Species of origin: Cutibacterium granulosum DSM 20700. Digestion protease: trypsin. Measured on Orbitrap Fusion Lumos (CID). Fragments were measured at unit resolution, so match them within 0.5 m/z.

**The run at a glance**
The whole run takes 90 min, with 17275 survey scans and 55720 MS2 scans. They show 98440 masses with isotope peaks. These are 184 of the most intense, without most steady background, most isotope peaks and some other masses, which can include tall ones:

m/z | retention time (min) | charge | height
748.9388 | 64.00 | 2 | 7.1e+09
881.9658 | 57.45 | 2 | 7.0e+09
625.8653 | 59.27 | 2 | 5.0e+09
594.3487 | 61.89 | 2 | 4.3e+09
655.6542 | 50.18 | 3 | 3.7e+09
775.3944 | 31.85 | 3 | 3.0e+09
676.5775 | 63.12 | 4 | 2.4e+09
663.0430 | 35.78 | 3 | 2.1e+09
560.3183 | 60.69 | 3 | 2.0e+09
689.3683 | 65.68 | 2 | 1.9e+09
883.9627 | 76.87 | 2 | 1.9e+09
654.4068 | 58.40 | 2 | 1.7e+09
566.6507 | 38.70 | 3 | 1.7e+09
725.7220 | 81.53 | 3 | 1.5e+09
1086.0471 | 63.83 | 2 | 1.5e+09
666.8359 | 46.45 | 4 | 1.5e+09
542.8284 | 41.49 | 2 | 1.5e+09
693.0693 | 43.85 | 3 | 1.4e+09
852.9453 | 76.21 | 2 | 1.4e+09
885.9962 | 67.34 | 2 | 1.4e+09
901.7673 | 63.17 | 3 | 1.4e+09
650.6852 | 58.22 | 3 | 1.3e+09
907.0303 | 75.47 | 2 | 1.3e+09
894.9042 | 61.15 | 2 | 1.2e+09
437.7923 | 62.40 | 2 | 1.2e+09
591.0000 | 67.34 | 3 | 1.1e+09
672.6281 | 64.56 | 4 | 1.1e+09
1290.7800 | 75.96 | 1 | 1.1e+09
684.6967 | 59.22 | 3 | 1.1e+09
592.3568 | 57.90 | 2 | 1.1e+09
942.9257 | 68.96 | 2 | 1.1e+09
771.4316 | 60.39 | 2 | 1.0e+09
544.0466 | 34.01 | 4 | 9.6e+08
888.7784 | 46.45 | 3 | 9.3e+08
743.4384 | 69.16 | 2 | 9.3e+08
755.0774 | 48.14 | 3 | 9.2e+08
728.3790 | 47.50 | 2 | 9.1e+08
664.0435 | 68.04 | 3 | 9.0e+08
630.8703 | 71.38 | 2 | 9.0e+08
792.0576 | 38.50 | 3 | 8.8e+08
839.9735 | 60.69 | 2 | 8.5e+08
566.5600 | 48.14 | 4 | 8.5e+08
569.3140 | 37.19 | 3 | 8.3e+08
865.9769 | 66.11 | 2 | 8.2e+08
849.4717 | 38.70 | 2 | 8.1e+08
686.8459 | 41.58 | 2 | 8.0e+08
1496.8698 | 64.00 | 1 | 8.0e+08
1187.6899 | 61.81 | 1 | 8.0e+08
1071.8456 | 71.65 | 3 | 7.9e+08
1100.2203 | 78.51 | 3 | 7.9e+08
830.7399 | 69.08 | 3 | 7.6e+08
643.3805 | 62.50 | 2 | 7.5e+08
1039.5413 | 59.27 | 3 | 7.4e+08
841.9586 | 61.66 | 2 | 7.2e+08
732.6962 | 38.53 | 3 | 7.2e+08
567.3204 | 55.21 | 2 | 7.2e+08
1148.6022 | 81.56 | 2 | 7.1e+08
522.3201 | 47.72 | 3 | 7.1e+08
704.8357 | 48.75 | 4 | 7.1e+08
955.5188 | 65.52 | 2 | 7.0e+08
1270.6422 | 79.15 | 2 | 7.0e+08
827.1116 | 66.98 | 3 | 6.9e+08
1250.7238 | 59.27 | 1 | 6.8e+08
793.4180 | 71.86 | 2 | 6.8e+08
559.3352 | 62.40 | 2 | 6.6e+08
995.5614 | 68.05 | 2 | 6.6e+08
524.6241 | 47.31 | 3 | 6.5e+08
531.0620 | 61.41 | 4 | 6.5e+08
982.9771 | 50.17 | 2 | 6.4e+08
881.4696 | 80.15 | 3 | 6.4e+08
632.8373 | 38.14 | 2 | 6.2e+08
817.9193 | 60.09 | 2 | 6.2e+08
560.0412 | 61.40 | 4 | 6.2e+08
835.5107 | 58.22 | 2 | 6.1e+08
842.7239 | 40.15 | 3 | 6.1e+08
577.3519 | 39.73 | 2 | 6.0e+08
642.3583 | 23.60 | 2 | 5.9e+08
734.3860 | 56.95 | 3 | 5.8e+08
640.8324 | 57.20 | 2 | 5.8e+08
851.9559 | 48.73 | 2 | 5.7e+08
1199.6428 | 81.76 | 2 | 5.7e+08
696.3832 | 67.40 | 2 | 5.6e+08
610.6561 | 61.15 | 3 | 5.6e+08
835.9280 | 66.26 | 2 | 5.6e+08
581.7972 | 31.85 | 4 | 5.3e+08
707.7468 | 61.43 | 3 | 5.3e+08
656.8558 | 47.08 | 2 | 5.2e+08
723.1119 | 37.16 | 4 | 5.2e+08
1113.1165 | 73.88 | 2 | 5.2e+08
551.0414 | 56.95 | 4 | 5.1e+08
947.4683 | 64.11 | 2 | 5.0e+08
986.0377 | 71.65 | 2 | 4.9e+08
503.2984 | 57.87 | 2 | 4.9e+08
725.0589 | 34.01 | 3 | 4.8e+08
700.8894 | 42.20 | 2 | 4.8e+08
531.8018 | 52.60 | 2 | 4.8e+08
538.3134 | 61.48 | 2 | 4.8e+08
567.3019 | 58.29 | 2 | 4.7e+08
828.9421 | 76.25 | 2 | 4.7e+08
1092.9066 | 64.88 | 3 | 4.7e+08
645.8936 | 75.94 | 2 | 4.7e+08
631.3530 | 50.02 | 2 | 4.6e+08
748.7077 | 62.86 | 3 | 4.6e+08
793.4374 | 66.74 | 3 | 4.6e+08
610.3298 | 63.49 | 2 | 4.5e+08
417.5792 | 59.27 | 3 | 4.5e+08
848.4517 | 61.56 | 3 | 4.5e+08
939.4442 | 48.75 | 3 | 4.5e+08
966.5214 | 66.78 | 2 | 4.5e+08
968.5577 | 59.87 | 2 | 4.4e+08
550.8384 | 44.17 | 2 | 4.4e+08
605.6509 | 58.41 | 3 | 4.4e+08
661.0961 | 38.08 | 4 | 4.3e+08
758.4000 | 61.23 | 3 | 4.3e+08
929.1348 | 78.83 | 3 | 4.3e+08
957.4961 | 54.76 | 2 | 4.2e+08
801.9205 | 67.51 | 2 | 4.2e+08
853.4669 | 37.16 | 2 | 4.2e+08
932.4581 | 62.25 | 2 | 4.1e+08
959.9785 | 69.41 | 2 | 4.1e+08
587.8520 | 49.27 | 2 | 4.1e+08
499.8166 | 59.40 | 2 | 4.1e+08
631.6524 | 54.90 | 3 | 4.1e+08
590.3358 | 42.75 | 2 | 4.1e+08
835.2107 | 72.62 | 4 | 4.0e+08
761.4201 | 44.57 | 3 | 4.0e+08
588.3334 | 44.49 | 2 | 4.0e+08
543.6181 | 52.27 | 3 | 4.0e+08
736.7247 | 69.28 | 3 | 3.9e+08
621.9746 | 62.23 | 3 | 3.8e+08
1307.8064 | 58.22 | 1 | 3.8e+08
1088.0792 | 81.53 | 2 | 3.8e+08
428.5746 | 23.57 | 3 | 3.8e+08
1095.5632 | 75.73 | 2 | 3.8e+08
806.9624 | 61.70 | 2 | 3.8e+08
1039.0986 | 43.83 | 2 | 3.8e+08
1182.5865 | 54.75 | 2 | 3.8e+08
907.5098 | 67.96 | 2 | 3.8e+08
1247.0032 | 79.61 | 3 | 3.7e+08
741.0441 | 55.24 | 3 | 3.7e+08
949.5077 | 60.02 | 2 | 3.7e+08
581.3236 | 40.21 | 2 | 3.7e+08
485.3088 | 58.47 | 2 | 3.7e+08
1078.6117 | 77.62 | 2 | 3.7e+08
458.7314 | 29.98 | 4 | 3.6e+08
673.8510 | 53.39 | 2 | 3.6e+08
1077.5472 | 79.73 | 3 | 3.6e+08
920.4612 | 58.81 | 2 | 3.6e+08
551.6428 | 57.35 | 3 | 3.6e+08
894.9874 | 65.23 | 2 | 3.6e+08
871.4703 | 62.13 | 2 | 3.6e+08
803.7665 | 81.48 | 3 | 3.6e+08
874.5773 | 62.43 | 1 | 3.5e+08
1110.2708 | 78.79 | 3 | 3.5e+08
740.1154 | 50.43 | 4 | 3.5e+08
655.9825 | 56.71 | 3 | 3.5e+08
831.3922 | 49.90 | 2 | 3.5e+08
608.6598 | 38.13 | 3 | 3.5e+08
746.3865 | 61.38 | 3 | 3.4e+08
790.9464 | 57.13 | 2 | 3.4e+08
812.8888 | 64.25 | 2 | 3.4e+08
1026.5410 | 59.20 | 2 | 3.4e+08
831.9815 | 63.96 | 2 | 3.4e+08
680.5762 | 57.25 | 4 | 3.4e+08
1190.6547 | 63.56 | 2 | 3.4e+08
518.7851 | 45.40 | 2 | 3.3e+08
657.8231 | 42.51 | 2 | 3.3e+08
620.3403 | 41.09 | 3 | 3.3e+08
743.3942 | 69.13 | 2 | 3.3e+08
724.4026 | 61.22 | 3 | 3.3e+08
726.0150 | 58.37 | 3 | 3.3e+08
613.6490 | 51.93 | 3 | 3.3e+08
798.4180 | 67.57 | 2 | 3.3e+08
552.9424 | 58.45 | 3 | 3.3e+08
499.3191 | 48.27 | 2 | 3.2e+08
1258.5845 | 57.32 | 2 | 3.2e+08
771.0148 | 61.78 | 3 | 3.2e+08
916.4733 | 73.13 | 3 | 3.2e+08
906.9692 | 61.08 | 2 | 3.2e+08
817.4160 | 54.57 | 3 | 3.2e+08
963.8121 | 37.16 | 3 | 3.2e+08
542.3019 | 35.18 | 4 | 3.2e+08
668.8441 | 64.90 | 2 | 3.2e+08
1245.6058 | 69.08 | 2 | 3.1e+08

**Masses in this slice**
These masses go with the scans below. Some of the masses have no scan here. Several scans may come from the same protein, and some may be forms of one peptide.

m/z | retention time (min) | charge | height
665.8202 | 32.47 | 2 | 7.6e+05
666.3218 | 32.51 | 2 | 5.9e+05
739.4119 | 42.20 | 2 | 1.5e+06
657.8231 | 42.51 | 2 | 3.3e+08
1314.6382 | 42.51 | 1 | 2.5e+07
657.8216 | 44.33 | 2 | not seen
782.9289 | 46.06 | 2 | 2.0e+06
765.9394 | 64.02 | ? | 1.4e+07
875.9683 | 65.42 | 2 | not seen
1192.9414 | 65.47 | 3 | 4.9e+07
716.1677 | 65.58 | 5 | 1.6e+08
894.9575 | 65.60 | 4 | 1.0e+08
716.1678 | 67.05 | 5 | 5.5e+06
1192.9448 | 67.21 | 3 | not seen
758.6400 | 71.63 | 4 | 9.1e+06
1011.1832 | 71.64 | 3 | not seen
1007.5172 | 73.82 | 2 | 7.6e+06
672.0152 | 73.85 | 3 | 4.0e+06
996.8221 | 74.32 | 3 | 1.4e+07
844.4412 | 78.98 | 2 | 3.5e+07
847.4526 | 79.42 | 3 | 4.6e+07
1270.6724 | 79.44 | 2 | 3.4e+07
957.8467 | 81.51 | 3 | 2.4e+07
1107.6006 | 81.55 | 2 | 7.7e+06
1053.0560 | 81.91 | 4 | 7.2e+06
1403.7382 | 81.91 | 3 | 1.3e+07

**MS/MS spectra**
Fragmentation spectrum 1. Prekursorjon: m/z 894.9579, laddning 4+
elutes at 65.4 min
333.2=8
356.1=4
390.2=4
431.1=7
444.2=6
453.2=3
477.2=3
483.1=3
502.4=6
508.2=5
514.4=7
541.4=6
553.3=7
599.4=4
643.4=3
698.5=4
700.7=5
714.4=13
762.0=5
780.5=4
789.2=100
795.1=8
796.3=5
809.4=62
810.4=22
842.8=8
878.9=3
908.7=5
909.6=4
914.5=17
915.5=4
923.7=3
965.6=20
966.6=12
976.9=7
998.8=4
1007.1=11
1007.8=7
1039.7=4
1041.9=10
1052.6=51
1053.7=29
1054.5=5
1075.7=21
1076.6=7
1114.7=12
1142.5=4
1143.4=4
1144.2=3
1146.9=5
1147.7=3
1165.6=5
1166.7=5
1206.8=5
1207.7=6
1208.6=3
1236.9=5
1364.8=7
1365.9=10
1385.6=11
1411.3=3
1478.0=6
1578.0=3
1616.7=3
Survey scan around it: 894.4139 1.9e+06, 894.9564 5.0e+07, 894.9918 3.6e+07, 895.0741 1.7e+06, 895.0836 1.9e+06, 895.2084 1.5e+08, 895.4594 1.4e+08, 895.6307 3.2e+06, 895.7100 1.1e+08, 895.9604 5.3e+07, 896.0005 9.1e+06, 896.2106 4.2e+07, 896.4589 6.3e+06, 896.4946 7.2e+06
Interpreted peaks:
333.2	y2
444.2	y3-18
541.4	b10^2+
599.4	y4
809.4	y6
810.4	y6 13C
842.8	b23^3+
965.6	y8
966.6	y8 13C
1007.1	b18^2+
1041.9	b19-18^2+ or b19-17^2+
1052.6	y9
1053.7	y9 13C
1114.7	y30^3+
1142.5	b21^2+
1165.6	y10
1206.8	b22^2+
1364.8	y12
1616.7	b15
Best match: HVHATIVGEHGDSEFPLWSIAQISGVPIHEWK (firm)
Source protein: L-lactate dehydrogenase (ldh, U1FA75)

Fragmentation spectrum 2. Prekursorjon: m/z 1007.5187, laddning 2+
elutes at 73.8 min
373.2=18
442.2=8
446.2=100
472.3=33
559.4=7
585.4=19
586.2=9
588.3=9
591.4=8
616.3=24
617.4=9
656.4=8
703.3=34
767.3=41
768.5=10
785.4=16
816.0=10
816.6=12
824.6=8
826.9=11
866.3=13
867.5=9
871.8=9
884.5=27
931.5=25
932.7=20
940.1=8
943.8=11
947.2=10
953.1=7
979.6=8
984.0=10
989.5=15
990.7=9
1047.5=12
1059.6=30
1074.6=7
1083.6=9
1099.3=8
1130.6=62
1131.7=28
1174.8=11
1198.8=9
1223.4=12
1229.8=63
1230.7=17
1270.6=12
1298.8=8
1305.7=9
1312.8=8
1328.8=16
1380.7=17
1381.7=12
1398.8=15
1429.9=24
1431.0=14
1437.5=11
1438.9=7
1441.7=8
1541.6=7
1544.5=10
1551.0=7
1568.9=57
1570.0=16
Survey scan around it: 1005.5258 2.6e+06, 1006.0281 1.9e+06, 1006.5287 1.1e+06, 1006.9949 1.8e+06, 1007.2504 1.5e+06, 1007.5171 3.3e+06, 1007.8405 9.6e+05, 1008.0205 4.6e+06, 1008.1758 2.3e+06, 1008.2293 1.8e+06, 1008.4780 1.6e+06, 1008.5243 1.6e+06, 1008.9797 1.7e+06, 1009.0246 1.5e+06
Interpreted peaks:
373.2	b3
446.2	y4
472.3	b4
559.4	y5
585.4	b5
586.2	b5 13C
616.3	y6
617.4	y6 13C
703.3	y7
767.3	b7-18
768.5	b7-18 13C
785.4	b7
816.6	y8
884.5	b8
931.5	y9
1059.6	y10
1083.6	b10
1130.6	y11
1131.7	y11 13C
1229.8	y12
1230.7	y12 13C
1328.8	y13
1380.7	b13-18
1381.7	b13-18 13C
1398.8	b13
1429.9	y14
1431.0	y14 13C
1438.9	b14-17
1551.0	b15-18
1568.9	b15
1570.0	b15 13C
Best match: PC[+57.0215]DVLTVVAQDISGLPSSR (firm)
Source protein: L-lactate dehydrogenase (ldh, U1FA75)

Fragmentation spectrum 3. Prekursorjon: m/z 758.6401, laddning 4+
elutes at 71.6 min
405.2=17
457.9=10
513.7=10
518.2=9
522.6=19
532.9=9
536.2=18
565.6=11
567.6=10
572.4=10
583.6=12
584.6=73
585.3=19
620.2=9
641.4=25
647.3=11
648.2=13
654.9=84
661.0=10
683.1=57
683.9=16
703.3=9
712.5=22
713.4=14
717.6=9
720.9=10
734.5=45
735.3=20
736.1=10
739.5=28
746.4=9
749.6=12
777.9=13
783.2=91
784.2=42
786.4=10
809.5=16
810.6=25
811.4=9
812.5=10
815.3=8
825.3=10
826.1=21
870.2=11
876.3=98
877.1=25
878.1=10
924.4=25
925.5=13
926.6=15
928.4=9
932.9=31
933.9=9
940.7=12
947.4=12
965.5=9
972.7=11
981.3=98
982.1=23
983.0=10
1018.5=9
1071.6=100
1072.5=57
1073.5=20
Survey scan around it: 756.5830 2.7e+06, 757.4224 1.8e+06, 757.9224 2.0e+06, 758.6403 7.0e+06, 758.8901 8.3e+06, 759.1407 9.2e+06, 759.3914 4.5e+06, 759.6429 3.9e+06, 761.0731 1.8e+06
Compared with scan 1, this peptide measures about 545.27 Da lighter. The peaks in common include that scan's y6 and y8. Moved by the same mass, divided by the ion's charge: scan 1's b15 to 1071.6 (b10 here), b18^2+ to 734.5 (b13^2+ here), b21^2+ to 870.2 (b16^2+ here).
Interpreted peaks:
584.6	y15^3+
641.4	b12^2+
683.1	y12^2+
712.5	y5
734.5	b13^2+
739.5	y13^2+
777.9	b14^2+
783.2	y14^2+
809.5	y6
870.2	b16^2+
876.3	y15^2+
924.4	b9
925.5	b9 13C
932.9	y16^2+
965.5	y8
981.3	y17^2+
1071.6	b10
1072.5	b10 13C
Best match: IVGEHGDSEFPLWSIAQISGVPIHEWK (firm)
Source protein: L-lactate dehydrogenase (ldh, U1FA75)

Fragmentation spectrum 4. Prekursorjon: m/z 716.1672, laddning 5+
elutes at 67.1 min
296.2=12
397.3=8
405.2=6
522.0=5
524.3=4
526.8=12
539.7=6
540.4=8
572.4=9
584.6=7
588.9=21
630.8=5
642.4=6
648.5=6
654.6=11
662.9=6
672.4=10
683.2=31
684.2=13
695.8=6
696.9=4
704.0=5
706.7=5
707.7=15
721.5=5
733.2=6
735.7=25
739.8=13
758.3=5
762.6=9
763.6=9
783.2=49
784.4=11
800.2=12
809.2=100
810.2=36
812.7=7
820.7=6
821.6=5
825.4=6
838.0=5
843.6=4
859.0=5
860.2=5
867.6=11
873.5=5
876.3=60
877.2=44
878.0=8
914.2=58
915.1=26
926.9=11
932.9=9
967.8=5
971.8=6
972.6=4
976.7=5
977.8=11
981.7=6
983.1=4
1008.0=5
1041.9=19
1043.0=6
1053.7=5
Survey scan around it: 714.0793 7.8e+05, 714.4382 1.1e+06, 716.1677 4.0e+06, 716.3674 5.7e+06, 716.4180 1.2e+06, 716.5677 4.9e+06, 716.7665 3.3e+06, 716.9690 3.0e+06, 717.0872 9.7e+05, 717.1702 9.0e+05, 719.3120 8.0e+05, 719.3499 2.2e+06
Relative to scan 3, this peptide measures about 545.27 Da heavier. Shared peaks include that scan's y12^2+, y14^2+, y15^2+ and y16^2+. Shifted by that mass, divided by the ion's charge: scan 3's b12^2+ to 914.2 (b17^2+ here).
Interpreted peaks:
526.8	y9^2+
654.6	y17^3+
683.2	y12^2+
735.7	b14^2+
758.3	b7
783.2	y14^2+
809.2	b15^2+ or y6
876.3	y15^2+
914.2	b17^2+
932.9	y16^2+
Best match: HVHATIVGEHGDSEFPLWSIAQISGVPIHEWK (good)
Source protein: L-lactate dehydrogenase (ldh, U1FA75)

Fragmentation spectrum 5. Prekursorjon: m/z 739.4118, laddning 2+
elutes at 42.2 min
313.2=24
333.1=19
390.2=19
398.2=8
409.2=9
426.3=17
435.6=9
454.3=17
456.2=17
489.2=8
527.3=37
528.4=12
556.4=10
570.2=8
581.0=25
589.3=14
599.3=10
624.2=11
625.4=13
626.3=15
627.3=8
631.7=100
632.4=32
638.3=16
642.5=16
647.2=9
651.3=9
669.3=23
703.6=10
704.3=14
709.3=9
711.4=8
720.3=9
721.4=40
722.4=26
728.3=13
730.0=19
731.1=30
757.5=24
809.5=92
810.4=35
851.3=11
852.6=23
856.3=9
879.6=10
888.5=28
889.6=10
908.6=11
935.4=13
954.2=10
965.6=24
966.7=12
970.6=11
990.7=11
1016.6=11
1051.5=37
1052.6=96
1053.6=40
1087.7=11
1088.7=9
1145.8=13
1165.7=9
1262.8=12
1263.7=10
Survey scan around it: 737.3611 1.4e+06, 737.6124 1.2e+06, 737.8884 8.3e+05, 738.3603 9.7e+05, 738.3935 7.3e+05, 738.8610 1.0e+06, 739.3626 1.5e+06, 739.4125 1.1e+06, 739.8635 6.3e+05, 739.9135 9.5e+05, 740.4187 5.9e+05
Relative to scan 1, the neutral mass is about 2098.99 Da lighter. Shared peaks include scan 1's y2, y4, y6, y8, y9 and y10.
Interpreted peaks:
313.2	b3
333.1	y2
426.3	b4
527.3	y9^2+
599.3	y4
651.3	b7-18
669.3	b7
809.5	y6
810.4	y6 13C
879.6	b9
908.6	y7
965.6	y8
966.7	y8 13C
1016.6	b10
1052.6	y9
1053.6	y9 13C
1145.8	b11
1165.7	y10
Best match: IAQISGVPIHEWK (firm)
Source protein: L-lactate dehydrogenase (ldh, U1FA75)

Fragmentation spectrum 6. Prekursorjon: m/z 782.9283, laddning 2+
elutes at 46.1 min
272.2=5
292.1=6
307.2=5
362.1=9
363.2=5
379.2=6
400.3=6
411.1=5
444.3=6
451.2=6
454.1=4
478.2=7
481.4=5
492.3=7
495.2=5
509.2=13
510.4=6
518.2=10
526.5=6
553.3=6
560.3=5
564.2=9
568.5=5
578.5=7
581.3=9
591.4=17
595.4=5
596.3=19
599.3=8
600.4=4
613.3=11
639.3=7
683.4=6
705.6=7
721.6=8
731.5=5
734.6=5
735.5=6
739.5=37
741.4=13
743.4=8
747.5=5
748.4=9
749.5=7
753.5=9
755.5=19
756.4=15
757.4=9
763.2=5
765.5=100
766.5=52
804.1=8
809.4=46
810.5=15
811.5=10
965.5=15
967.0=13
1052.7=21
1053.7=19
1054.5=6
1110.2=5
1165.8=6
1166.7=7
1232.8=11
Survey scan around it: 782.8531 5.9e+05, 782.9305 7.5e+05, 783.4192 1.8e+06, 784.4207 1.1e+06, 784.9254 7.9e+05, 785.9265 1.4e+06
Against scan 5, the neutral mass is about 87.03 Da heavier. Shared peaks include scan 5's y4, y6, y8, y9 and y10. Moved by the same mass: scan 5's b3 to 400.3 (b4 here), b11 to 1232.8 (b12 here).
Interpreted peaks:
272.2	b3
400.3	b4
444.3	y3-18
495.2	b5-18
581.3	y4-18
599.3	y4
639.3	b7-18
739.5	y13^2+
809.4	y6
810.5	y6 13C
965.5	y8
1052.7	y9
1165.8	y10
1232.8	b12
Best match: SIAQISGVPIHEWK (firm)
Source protein: L-lactate dehydrogenase (ldh, U1FA75)

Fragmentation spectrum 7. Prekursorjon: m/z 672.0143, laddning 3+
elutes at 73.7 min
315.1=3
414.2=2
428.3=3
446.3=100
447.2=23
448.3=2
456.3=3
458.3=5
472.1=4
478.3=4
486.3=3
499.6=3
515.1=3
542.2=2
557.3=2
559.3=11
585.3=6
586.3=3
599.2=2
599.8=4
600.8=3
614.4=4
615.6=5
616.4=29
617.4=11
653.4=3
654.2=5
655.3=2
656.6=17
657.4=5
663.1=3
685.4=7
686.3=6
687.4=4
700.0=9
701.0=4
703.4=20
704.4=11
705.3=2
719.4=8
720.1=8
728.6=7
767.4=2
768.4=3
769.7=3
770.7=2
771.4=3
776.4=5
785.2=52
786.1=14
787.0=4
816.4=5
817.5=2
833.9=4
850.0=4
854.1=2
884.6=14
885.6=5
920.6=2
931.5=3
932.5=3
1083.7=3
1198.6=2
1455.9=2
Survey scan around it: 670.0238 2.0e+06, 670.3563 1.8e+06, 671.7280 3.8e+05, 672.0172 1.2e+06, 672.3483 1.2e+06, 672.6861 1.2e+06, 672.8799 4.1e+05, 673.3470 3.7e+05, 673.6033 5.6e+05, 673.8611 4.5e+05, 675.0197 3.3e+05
The same neutral mass as scan 2, in a different charge state and at about the same time. The peaks in common include that scan's b5, b8, y4, y5, y6, y7, y8 and y9.
Interpreted peaks:
428.3	y4-18
446.3	y4
447.2	y4 13C
472.1	b4
478.3	b9^2+
559.3	y5
585.3	b5
586.3	b5 13C
615.6	y12^2+
616.4	y6
617.4	y6 13C
656.6	b12^2+
685.4	y7-18
700.0	b13^2+
703.4	y7
704.4	y7 13C
719.4	b14-18^2+
728.6	b14^2+
767.4	b7-18
785.2	b15^2+
816.4	y8
817.5	y8 13C
884.6	b8
885.6	b8 13C
920.6	b18^2+
931.5	y9
1198.6	b11
1455.9	b14
Best match: PC[+57.0215]DVLTVVAQDISGLPSSR (firm)
Source protein: L-lactate dehydrogenase (ldh, U1FA75)

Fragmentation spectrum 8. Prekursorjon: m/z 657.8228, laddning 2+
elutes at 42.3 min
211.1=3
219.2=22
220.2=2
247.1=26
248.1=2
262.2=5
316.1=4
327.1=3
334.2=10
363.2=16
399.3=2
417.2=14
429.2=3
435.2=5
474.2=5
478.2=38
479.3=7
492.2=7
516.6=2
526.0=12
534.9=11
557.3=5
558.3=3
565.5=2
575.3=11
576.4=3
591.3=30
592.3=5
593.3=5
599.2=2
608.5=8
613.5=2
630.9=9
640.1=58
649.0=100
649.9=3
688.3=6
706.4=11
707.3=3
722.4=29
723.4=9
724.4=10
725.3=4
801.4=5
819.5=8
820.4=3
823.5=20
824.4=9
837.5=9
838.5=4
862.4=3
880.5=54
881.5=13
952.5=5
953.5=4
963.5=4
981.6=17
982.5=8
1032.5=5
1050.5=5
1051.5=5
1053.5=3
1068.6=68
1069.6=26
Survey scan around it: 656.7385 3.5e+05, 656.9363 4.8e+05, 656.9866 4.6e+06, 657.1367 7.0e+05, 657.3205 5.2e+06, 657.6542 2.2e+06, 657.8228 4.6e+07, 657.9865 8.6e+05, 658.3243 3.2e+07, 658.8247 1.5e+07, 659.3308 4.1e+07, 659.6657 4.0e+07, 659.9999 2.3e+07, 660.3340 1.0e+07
Interpreted peaks:
219.2	a2
247.1	b2
262.2	y2
316.1	b3-18
334.2	b3
363.2	y3
417.2	b4-18
435.2	b4
474.2	b5-18
478.2	y4
479.3	y4 13C
492.2	b5
526.0	y10-18^2+
534.9	y10^2+
575.3	b6-18
576.4	b6-18 13C
591.3	y5
592.3	y5 13C
593.3	b6
608.5	y11^2+
649.0	prec-18^2+
706.4	b7-18
707.3	b7-18 13C
722.4	y6
723.4	y6 13C
724.4	b7
725.3	b7 13C
819.5	b8-18
820.4	b8-18 13C
823.5	y7
824.4	y7 13C
837.5	b8
838.5	b8 13C
862.4	y8-18
880.5	y8
881.5	y8 13C
952.5	b9
953.5	b9 13C
963.5	y9-18
981.6	y9
982.5	y9 13C
1050.5	y10-18
1053.5	b10
1068.6	y10
1069.6	y10 13C
Best match: VFSTGTMLDTSR (firm)
Source protein: L-lactate dehydrogenase (ldh, U1FA75)

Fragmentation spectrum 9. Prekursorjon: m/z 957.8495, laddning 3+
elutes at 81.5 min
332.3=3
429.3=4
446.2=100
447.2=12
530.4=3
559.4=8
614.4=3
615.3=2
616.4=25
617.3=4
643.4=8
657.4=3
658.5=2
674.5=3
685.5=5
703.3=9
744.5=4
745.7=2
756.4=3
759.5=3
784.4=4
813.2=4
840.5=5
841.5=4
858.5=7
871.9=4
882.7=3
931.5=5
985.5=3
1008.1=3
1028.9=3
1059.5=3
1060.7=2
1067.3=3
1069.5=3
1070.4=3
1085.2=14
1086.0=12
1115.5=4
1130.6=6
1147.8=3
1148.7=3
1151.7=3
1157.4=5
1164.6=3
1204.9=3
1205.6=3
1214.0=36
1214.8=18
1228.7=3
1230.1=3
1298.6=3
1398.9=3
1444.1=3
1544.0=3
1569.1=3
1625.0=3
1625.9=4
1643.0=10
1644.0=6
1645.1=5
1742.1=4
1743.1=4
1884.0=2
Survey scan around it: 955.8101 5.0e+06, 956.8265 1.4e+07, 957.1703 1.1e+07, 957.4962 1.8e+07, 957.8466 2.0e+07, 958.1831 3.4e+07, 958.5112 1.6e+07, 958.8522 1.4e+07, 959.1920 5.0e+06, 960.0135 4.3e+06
Relative to scan 2, the neutral mass is about 857.50 Da heavier. Recurring here: that scan's y4, y5, y6, y7, y9, y10 and y11. Moved by the same mass: that scan's b7 to 1643.0 (b15 here), b8 to 1742.1 (b16 here).
Interpreted peaks:
332.3	b3
429.3	y4-17
446.2	y4
447.2	y4 13C
530.4	y10^2+
559.4	y5
616.4	y6
617.3	y6 13C
643.4	b6
685.5	y7-18
703.3	y7
744.5	b7
840.5	b8-18
858.5	b8
931.5	y9
1059.5	y10
1085.2	b20^2+
1115.5	b10
1130.6	y11
1157.4	b22^2+
1164.6	y22^2+
1204.9	b23-18^2+
1214.0	b23^2+
1544.0	b14
1625.9	b15-17
1643.0	b15
1644.0	b15 13C
1742.1	b16
1743.1	b16 13C
Best match: ALFVLVTNPC[+57.0215]DVLTVVAQDISGLPSSR (firm)
Source protein: L-lactate dehydrogenase (ldh, U1FA75)

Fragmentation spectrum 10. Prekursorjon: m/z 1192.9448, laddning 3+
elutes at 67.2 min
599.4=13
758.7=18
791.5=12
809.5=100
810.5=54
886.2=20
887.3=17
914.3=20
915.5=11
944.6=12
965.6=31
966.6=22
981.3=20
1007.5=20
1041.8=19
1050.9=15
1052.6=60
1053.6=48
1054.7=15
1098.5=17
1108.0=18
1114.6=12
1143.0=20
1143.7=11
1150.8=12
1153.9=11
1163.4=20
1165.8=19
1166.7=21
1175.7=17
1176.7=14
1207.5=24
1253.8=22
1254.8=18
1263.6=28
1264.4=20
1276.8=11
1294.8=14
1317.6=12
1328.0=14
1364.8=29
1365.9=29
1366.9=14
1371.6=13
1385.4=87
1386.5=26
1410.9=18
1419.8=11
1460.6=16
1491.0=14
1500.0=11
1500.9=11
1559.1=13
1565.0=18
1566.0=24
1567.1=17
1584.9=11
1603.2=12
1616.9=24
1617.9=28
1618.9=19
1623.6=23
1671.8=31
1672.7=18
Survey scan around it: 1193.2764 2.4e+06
Same neutral mass as scan 1, in a different charge state, but 2 min later. The peaks in common include that scan's b21^2+, y4, y6, y8, y9, y10, y12 and y30^3+.
Interpreted peaks:
599.4	y4
758.7	b7
791.5	y6-18
809.5	y6
810.5	y6 13C
914.3	b17^2+
944.6	b9
965.6	y8
966.6	y8 13C
981.3	y17^2+
1041.8	b19-18^2+
1050.9	b19^2+
1052.6	y9
1053.6	y9 13C
1114.6	y30^3+
1143.0	b21^2+
1153.9	y20-18^2+
1165.8	y10
1253.8	b12
1254.8	b12 13C
1317.6	y23^2+
1364.8	y12
1365.9	y12 13C
1565.0	y14
1616.9	b15
1617.9	b15 13C
Best match: HVHATIVGEHGDSEFPLWSIAQISGVPIHEWK (firm)
Source protein: L-lactate dehydrogenase (ldh, U1FA75)

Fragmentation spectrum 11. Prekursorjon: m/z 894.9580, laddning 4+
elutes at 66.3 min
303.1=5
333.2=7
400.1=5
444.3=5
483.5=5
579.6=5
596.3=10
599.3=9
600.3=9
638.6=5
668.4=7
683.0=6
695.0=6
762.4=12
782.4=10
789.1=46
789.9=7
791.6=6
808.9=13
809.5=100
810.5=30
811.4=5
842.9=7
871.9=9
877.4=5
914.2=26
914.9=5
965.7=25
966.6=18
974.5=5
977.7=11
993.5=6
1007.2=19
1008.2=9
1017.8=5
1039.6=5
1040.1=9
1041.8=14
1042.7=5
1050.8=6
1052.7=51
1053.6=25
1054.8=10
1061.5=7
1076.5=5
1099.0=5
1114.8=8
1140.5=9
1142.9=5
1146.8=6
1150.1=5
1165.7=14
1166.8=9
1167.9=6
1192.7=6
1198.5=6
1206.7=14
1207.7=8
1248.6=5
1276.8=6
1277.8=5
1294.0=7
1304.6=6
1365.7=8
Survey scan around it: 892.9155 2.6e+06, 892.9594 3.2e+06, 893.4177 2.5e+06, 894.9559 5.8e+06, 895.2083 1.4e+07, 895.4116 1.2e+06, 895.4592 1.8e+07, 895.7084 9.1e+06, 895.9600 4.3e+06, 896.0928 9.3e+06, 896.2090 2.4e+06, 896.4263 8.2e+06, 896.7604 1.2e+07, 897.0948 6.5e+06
Same precursor as scan 1. The peaks in common include that scan's b18^2+, b22^2+, y2, y4, y6, y8, y9 and y10.
Interpreted peaks:
333.2	y2
444.3	y3-18
483.5	y8^2+
599.3	y4
683.0	y12^2+
762.4	b21^3+
808.9	b15^2+
809.5	y6
810.5	y6 13C
914.2	b17^2+
965.7	y8
966.6	y8 13C
1007.2	b18^2+
1041.8	b19-18^2+
1052.7	y9
1053.6	y9 13C
1165.7	y10
1166.8	y10 13C
1206.7	b22^2+
1248.6	y22^2+
1276.8	y11-17
1277.8	y11-17 13C
Best match: HVHATIVGEHGDSEFPLWSIAQISGVPIHEWK (firm)
Source protein: L-lactate dehydrogenase (ldh, U1FA75)

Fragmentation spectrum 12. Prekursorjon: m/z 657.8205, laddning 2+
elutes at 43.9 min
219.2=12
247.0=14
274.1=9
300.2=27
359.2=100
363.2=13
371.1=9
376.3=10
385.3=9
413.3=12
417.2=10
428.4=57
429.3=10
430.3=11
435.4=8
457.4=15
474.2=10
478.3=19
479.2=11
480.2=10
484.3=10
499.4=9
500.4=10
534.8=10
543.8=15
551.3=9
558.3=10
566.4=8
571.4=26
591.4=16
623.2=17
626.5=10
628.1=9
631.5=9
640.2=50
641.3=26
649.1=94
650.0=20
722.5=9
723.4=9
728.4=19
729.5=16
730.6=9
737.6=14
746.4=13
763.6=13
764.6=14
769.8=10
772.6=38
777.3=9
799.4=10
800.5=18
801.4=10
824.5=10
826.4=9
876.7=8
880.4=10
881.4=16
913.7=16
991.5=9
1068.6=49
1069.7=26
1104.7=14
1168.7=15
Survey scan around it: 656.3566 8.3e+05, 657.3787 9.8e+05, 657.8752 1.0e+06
The same precursor as scan 8, but 2 min later. Recurring here: that scan's b4, y3, y4, y5, y6, y8, y10 and y10^2+.
Interpreted peaks:
219.2	a2
247.0	b2
363.2	y3
417.2	b4-18
435.4	b4
474.2	b5-18
478.3	y4
534.8	y10^2+
591.4	y5
649.1	prec-18^2+
722.5	y6
880.4	y8
1068.6	y10
1069.7	y10 13C
Best match: VFSTGTMLDTSR (firm)
Source protein: L-lactate dehydrogenase (ldh, U1FA75)

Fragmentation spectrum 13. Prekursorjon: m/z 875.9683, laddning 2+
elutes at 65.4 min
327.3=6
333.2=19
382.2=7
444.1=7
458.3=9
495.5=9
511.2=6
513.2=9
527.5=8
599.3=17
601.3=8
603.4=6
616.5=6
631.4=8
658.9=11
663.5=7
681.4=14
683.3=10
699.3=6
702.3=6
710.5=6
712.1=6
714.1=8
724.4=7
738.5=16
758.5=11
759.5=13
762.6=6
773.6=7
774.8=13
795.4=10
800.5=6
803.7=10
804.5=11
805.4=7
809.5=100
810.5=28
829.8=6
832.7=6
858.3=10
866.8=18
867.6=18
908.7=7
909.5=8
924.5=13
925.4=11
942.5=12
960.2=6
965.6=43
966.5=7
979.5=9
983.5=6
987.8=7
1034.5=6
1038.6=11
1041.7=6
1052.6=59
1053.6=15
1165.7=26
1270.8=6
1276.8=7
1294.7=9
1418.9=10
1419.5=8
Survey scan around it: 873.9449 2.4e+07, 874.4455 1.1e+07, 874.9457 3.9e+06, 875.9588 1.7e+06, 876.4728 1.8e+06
Compared with scan 6, the neutral mass is about 186.08 Da heavier. Recurring here: that scan's y4, y6, y8, y9 and y10. Moved by the same mass: scan 6's b3 to 458.3 (b4 here).
Interpreted peaks:
333.2	y2
458.3	b4
599.3	y4
681.4	b6-18
699.3	b6
758.5	a7
809.5	y6
810.5	y6 13C
924.5	b9-18
942.5	b9
965.6	y8
966.5	y8 13C
1034.5	y9-18
1052.6	y9
1053.6	y9 13C
1165.7	y10
1276.8	y11-17
Best match: WSIAQISGVPIHEWK (firm)
Source protein: L-lactate dehydrogenase (ldh, U1FA75)

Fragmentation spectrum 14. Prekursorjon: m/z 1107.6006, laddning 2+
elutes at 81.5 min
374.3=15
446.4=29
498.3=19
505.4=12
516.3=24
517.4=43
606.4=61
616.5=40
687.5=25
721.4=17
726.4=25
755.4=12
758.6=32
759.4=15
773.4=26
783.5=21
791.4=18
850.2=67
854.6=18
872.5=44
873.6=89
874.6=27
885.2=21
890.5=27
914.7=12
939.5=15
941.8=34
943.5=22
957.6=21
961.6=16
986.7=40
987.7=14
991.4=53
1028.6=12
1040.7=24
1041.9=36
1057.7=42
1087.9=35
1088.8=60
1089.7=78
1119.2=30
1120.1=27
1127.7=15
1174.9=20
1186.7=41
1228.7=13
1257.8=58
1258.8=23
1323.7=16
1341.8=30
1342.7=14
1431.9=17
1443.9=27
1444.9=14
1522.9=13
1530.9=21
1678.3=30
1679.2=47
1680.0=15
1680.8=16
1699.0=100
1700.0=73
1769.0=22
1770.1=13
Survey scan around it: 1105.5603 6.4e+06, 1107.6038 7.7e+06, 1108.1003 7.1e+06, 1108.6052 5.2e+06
Interpreted peaks: none made
Best match: none found

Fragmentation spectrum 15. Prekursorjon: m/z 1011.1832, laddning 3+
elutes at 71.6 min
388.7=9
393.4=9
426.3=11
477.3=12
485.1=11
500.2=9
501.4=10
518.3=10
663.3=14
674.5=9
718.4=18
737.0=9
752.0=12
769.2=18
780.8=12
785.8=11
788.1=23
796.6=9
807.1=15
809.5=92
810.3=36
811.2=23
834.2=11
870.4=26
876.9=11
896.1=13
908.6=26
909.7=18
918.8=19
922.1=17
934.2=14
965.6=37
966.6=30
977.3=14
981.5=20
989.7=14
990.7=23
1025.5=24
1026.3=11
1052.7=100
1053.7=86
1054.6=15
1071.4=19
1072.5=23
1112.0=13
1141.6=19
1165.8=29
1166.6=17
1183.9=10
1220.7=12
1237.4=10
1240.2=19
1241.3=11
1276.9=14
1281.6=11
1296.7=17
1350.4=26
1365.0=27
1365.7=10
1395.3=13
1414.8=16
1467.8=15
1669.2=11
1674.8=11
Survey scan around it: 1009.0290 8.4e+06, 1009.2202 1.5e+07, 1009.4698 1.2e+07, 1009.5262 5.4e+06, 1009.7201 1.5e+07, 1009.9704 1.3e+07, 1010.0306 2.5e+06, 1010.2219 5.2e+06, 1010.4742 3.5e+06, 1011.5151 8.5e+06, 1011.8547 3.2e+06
Same neutral mass as scan 3, at another charge and at about the same time. The peaks in common include that scan's b10, y6 and y8.
Interpreted peaks:
809.5	y6
810.3	y6 13C
908.6	y7
909.7	y7 13C
934.2	b17^2+
965.6	y8
981.5	y17^2+ or b18-18^2+
990.7	b18^2+
1052.7	y9
1071.4	b10
1112.0	b21^2+
1165.8	y10
1166.6	y10 13C
1276.9	b24-18^2+
1281.6	b12
1350.4	b25^2+
1365.0	y12
1467.8	b13
Best match: IVGEHGDSEFPLWSIAQISGVPIHEWK (good)
Source protein: L-lactate dehydrogenase (ldh, U1FA75)

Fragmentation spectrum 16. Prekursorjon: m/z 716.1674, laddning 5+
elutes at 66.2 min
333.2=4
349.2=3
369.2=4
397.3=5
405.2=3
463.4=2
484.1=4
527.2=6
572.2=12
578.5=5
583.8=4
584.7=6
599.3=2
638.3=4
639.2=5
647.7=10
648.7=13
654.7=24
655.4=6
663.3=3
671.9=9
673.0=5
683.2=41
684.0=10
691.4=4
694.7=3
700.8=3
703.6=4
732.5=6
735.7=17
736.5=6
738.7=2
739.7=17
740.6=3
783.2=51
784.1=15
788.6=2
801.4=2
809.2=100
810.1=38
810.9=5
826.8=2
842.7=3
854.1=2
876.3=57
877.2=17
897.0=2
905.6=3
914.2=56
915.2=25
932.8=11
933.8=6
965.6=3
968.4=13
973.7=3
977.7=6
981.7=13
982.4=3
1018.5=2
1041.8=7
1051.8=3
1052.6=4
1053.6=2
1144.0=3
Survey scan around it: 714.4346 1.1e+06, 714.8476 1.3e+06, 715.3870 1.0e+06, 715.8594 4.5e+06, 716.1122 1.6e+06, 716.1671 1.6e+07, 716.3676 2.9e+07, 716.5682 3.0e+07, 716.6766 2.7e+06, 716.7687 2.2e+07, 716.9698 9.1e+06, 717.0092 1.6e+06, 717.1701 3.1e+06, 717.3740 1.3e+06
Same precursor as scan 4. The peaks in common include that scan's b14^2+, b17^2+, y12^2+, y14^2+, y15^2+, y16^2+ and y17^3+.
Interpreted peaks:
333.2	y2
572.2	b16^3+
599.3	y4
647.7	y11^2+
654.7	y17^3+
671.9	b18^3+
683.2	y12^2+
735.7	b14^2+
739.7	y13^2+
783.2	y14^2+
809.2	y6 or b15^2+
876.3	y15^2+
914.2	b17^2+
932.8	y16^2+
965.6	y8
1052.6	y9
1053.6	y9 13C
Best match: HVHATIVGEHGDSEFPLWSIAQISGVPIHEWK (good)
Source protein: L-lactate dehydrogenase (ldh, U1FA75)

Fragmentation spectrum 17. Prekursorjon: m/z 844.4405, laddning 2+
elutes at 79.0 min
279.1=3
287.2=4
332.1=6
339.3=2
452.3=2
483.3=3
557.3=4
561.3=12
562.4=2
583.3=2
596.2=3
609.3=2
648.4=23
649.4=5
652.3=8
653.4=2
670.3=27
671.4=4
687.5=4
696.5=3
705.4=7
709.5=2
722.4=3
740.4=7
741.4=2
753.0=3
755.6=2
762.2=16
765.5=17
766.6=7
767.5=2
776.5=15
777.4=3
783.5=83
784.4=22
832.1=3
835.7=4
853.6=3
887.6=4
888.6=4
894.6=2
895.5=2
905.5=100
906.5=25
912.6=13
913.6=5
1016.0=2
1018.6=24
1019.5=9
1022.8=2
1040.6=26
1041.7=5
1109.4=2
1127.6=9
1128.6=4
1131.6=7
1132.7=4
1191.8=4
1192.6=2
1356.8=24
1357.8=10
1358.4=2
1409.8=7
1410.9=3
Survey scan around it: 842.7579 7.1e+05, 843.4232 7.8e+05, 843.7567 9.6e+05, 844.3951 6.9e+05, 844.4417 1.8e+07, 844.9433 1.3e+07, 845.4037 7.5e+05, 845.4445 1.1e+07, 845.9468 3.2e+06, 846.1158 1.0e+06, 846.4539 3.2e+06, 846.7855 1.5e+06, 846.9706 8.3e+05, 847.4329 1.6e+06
Interpreted peaks:
279.1	y2
557.3	b5
561.3	y5
562.4	y5 13C
648.4	y6
649.4	y6 13C
652.3	b6-18
670.3	b6
671.4	b6 13C
765.5	b7-18
776.5	y7
777.4	y7 13C
783.5	b7
784.4	b7 13C
835.7	prec-18^2+
887.6	y8-18
894.6	b8-18
905.5	y8
906.5	y8 13C
912.6	b8
913.6	b8 13C
1018.6	y9
1019.5	y9 13C
1040.6	b9
1041.7	b9 13C
1127.6	b10
1128.6	b10 13C
1131.6	y10
1132.7	y10 13C
1356.8	y12
1357.8	y12 13C
1409.8	b13
1410.9	b13 13C
Best match: SLMPQLLEQSPNALF (firm)
Source protein: L-lactate dehydrogenase (ldh, U1FA75)

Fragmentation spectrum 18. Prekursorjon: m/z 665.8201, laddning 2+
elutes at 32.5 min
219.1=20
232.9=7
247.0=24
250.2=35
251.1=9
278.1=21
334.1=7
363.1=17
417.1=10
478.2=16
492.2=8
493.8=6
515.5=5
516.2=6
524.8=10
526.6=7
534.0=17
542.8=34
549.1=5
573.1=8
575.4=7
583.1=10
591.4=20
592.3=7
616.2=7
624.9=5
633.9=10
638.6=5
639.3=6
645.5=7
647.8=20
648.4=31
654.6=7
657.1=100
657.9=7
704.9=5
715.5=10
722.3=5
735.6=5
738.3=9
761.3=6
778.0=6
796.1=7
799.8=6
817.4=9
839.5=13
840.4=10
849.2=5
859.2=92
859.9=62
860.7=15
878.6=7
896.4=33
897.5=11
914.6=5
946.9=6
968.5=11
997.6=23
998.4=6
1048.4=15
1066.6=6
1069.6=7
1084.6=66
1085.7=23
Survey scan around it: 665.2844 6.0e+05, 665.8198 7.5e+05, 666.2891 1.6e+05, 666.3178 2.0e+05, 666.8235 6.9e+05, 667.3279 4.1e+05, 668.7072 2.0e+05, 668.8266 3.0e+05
Relative to scan 8, this peptide measures about 15.99 Da heavier. The peaks in common include that scan's b3, b5, y3, y4 and y5. Moved by the same mass: scan 8's b9 to 968.5, b10 to 1069.6, y6 to 738.3, y7 to 839.5, y8 to 896.4.
Interpreted peaks:
219.1	a2
334.1	b3
363.1	y3
417.1	b4-18
478.2	y4
492.2	b5
534.0	y10-18^2+
542.8	y10^2+
575.4	b6-18
591.4	y5
592.3	y5 13C
657.1	prec-18^2+
722.3	b7-18
738.3	y6
839.5	y7
896.4	y8
897.5	y8 13C
968.5	b9
997.6	y9
998.4	y9 13C
1066.6	y10-18
1069.6	b10
1084.6	y10
1085.7	y10 13C
Best match: VFSTGTM[+15.9949]LDTSR (firm)
Source protein: L-lactate dehydrogenase (ldh, U1FA75)

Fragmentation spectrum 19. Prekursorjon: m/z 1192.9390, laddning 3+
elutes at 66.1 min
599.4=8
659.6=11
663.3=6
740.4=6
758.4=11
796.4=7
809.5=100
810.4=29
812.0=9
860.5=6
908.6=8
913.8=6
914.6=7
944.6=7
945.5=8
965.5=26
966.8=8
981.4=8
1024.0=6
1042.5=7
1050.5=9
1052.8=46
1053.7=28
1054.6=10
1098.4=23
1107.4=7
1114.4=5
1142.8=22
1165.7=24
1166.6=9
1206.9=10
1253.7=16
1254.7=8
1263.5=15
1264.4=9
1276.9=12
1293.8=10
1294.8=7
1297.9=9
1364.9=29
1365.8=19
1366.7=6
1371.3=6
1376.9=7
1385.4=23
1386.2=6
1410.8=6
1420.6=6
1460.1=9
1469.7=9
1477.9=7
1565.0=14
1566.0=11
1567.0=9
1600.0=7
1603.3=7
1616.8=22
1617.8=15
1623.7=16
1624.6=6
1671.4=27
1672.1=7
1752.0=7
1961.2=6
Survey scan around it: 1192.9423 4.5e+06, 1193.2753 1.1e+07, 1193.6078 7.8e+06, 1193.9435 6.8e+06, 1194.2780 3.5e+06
Same neutral mass as scan 16, in a different charge state and at about the same time. Recurring here: that scan's y4, y8 and y9.
Interpreted peaks:
599.4	y4
659.6	b6
758.4	b7
809.5	y6
810.4	y6 13C
908.6	y7
944.6	b9
965.5	y8
981.4	y17^2+
1050.5	b19^2+
1052.8	y9
1053.7	y9 13C
1107.4	b20^2+
1114.4	y30^3+
1142.8	b21^2+
1165.7	y10
1166.6	y10 13C
1206.9	b22^2+
1253.7	b12
1254.7	b12 13C
1263.5	b23^2+
1276.9	y11-17
1293.8	y11
1294.8	y11 13C
1297.9	b24-18^2+
1364.9	y12
1365.8	y12 13C
1460.1	y26^2+
1469.7	b14
1477.9	y13
1565.0	y14
1566.0	y14 13C
1616.8	b15
1617.8	b15 13C
1961.2	y17
Best match: HVHATIVGEHGDSEFPLWSIAQISGVPIHEWK (firm)
Source protein: L-lactate dehydrogenase (ldh, U1FA75)

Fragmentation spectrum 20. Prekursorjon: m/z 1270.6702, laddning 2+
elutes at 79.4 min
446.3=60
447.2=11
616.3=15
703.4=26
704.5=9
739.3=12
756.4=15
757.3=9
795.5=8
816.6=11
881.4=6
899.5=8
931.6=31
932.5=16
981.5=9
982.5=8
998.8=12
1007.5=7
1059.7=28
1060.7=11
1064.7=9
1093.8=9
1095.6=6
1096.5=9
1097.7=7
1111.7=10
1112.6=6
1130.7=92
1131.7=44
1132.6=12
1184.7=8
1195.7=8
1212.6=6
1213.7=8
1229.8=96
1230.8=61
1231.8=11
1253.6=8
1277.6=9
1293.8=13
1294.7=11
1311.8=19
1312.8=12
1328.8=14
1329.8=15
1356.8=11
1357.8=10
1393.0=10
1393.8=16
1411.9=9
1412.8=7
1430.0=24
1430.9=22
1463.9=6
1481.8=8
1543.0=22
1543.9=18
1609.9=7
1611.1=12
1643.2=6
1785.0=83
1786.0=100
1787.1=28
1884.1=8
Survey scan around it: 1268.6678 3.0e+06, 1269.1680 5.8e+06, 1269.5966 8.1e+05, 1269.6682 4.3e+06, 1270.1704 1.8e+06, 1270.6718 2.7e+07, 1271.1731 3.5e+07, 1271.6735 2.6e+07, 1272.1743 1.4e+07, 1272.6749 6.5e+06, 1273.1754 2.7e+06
Compared with scan 9, the neutral mass is about 331.20 Da lighter. Recurring here: that scan's y4, y6, y7, y9, y10 and y11. Shifted by that mass: that scan's b15 to 1311.8 (b12 here).
Interpreted peaks:
446.3	y4
447.2	y4 13C
616.3	y6
703.4	y7
704.5	y7 13C
756.4	a7
816.6	y8
881.4	b8-18
899.5	b8
931.6	y9
932.5	y9 13C
981.5	b9-17
998.8	y19-18^2+ or b9
1059.7	y10
1060.7	y10 13C
1064.7	y20^2+
1093.8	b10-18
1111.7	b10
1130.7	y11
1131.7	y11 13C
1184.7	a11
1195.7	b11-17
1229.8	y12
1230.8	y12 13C
1293.8	b12-18
1294.7	b12-18 13C
1311.8	b12
1312.8	b12 13C
1328.8	y13
1393.8	b13-17
1411.9	y14-18
1430.0	y14
1430.9	y14 13C
1463.9	b14-18
1481.8	b14
1543.0	y15
1543.9	y15 13C
1609.9	b15
Best match: VLVTNPC[+57.0215]DVLTVVAQDISGLPSSR (firm)
Source protein: L-lactate dehydrogenase (ldh, U1FA75)

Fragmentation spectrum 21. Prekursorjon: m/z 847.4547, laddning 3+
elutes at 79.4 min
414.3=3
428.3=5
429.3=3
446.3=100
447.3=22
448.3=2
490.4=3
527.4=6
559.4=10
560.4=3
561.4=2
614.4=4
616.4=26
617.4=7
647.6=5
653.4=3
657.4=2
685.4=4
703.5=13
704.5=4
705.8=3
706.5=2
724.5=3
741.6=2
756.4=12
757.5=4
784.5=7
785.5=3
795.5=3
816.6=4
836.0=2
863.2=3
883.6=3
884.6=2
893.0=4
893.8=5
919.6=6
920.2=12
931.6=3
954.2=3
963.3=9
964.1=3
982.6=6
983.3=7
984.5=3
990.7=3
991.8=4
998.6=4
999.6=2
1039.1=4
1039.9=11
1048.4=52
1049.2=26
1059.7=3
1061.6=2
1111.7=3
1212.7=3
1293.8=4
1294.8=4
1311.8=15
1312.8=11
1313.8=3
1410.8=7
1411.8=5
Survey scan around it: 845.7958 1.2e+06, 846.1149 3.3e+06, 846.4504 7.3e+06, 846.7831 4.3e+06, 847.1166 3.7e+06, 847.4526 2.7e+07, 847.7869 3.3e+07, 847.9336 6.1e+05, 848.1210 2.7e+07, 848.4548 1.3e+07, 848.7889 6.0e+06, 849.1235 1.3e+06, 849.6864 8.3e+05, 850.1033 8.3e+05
The same neutral mass as scan 20, in a different charge state and at about the same time. Recurring here: that scan's b10, b12, y4, y6, y7, y8, y9 and y10.
Interpreted peaks:
428.3	y4-18
446.3	y4
447.3	y4 13C
527.4	b5
559.4	y5
560.4	y5 13C
616.4	y6
617.4	y6 13C
685.4	y7-18
703.5	y7
704.5	y7 13C
741.6	b14^2+
756.4	a7
784.5	b7
785.5	b7 13C
816.6	y8
919.6	b17^2+
931.6	y9
963.3	b18^2+
991.8	b19^2+
1048.4	b20^2+
1059.7	y10
1111.7	b10
1293.8	b12-18
1311.8	b12
1312.8	b12 13C
1410.8	b13
Best match: VLVTNPC[+57.0215]DVLTVVAQDISGLPSSR (firm)
Source protein: L-lactate dehydrogenase (ldh, U1FA75)

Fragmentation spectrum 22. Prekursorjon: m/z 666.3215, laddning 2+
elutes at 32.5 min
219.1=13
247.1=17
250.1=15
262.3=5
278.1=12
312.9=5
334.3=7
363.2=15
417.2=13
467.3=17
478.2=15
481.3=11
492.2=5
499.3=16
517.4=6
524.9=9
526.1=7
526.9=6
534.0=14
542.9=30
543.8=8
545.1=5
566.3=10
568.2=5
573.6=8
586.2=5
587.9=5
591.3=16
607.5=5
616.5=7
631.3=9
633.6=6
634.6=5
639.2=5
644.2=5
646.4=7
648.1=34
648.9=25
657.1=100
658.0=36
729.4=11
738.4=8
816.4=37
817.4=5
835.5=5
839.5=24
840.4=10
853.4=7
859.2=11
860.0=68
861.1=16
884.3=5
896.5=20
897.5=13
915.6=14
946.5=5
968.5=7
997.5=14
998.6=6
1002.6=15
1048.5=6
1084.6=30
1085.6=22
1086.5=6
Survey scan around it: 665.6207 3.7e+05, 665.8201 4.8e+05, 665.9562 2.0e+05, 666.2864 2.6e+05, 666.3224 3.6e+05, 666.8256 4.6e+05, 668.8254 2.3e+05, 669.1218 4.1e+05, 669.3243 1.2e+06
Interpreted peaks:
219.1	a2
247.1	b2
262.3	y2
334.3	b3
363.2	y3
417.2	b4-18
478.2	y4
492.2	b5
499.3	y9^2+
534.0	y10-18^2+
542.9	y10^2+
591.3	y5
616.5	y11^2+
657.1	prec-18^2+
738.4	y6
835.5	b8-18
839.5	y7
840.4	y7 13C
853.4	b8
896.5	y8
897.5	y8 13C
968.5	b9
997.5	y9
998.6	y9 13C
1084.6	y10
1085.6	y10 13C
Best match: VFSTGTM[+15.9949]LDTSR isolated at M+1 (firm)
Source protein: L-lactate dehydrogenase (ldh, U1FA75)

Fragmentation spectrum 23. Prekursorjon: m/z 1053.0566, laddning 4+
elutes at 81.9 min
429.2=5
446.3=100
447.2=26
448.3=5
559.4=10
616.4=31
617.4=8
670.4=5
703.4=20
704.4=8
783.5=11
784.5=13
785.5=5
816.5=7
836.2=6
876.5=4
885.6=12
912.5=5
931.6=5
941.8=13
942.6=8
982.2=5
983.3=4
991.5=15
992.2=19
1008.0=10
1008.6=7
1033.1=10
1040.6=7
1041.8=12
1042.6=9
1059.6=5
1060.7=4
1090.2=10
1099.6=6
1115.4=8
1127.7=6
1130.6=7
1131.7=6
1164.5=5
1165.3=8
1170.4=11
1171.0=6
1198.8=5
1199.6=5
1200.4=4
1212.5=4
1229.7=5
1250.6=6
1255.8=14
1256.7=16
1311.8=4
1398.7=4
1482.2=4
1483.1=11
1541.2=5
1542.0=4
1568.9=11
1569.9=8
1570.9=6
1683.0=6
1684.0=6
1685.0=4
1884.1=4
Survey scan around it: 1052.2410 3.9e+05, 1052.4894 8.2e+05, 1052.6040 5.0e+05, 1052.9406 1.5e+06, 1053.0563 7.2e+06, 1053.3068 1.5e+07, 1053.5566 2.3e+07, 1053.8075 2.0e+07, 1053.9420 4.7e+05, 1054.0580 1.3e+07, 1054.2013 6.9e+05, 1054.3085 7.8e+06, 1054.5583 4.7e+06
Relative to scan 9, the neutral mass is about 1337.67 Da heavier. Shared peaks include that scan's y4, y5, y6, y7, y9, y10, y11 and y22^2+.
Interpreted peaks:
446.3	y4
447.2	y4 13C
559.4	y5
616.4	y6
617.4	y6 13C
670.4	b6
703.4	y7
704.4	y7 13C
783.5	b7
816.5	y8
912.5	b8
931.6	y9
941.8	b17^2+
1008.0	y19^2+
1040.6	b9
1041.8	b19^2+
1059.6	y10
1099.6	a10
1115.4	y21^2+
1127.7	b10
1130.6	y11
1131.7	y11 13C
1164.5	y22^2+
1229.7	y12
1311.8	y13-17
Best match: SLMPQLLEQSPNALFVLVTNPC[+57.0215]DVLTVVAQDISGLPSSR (good)
Source protein: L-lactate dehydrogenase (ldh, U1FA75)

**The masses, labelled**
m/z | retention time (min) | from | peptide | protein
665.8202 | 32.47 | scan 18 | VFSTGTM[+15.9949]LDTSR | ldh
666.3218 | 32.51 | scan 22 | VFSTGTM[+15.9949]LDTSR isolated at M+1 | ldh
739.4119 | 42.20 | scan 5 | IAQISGVPIHEWK | ldh
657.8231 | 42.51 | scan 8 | VFSTGTMLDTSR | ldh
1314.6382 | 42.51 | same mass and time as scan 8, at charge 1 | VFSTGTMLDTSR | ldh
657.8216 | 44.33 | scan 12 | VFSTGTMLDTSR | ldh
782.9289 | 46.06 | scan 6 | SIAQISGVPIHEWK | ldh
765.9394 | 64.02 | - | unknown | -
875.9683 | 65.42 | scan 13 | WSIAQISGVPIHEWK | ldh
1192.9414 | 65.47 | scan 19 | HVHATIVGEHGDSEFPLWSIAQISGVPIHEWK | ldh
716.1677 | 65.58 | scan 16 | HVHATIVGEHGDSEFPLWSIAQISGVPIHEWK | ldh
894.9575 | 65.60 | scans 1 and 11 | HVHATIVGEHGDSEFPLWSIAQISGVPIHEWK | ldh
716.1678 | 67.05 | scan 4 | HVHATIVGEHGDSEFPLWSIAQISGVPIHEWK | ldh
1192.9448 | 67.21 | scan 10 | HVHATIVGEHGDSEFPLWSIAQISGVPIHEWK | ldh
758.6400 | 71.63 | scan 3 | IVGEHGDSEFPLWSIAQISGVPIHEWK | ldh
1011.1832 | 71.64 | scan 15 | IVGEHGDSEFPLWSIAQISGVPIHEWK | ldh
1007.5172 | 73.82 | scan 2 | PC[+57.0215]DVLTVVAQDISGLPSSR | ldh
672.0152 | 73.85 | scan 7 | PC[+57.0215]DVLTVVAQDISGLPSSR | ldh
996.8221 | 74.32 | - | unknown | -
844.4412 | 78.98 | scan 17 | SLMPQLLEQSPNALF | ldh
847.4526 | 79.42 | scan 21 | VLVTNPC[+57.0215]DVLTVVAQDISGLPSSR | ldh
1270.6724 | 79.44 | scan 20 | VLVTNPC[+57.0215]DVLTVVAQDISGLPSSR | ldh
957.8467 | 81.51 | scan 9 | ALFVLVTNPC[+57.0215]DVLTVVAQDISGLPSSR | ldh
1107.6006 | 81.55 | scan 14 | unknown | -
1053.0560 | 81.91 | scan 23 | SLMPQLLEQSPNALFVLVTNPC[+57.0215]DVLTVVAQDISGLPSSR | ldh
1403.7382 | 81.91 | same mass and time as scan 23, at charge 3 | SLMPQLLEQSPNALFVLVTNPC[+57.0215]DVLTVVAQDISGLPSSR | ldh

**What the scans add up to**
- Scans 1, 2, 3, 4, 5, 6, 7, 8, 9, 10, 11, 12, 13, 15, 16, 17, 18, 19, 20, 21, 22 and 23: 11 peptides of L-lactate dehydrogenase (ldh, U1FA75). These scans cover residues 106-156 and 171-202 of its 318 residues.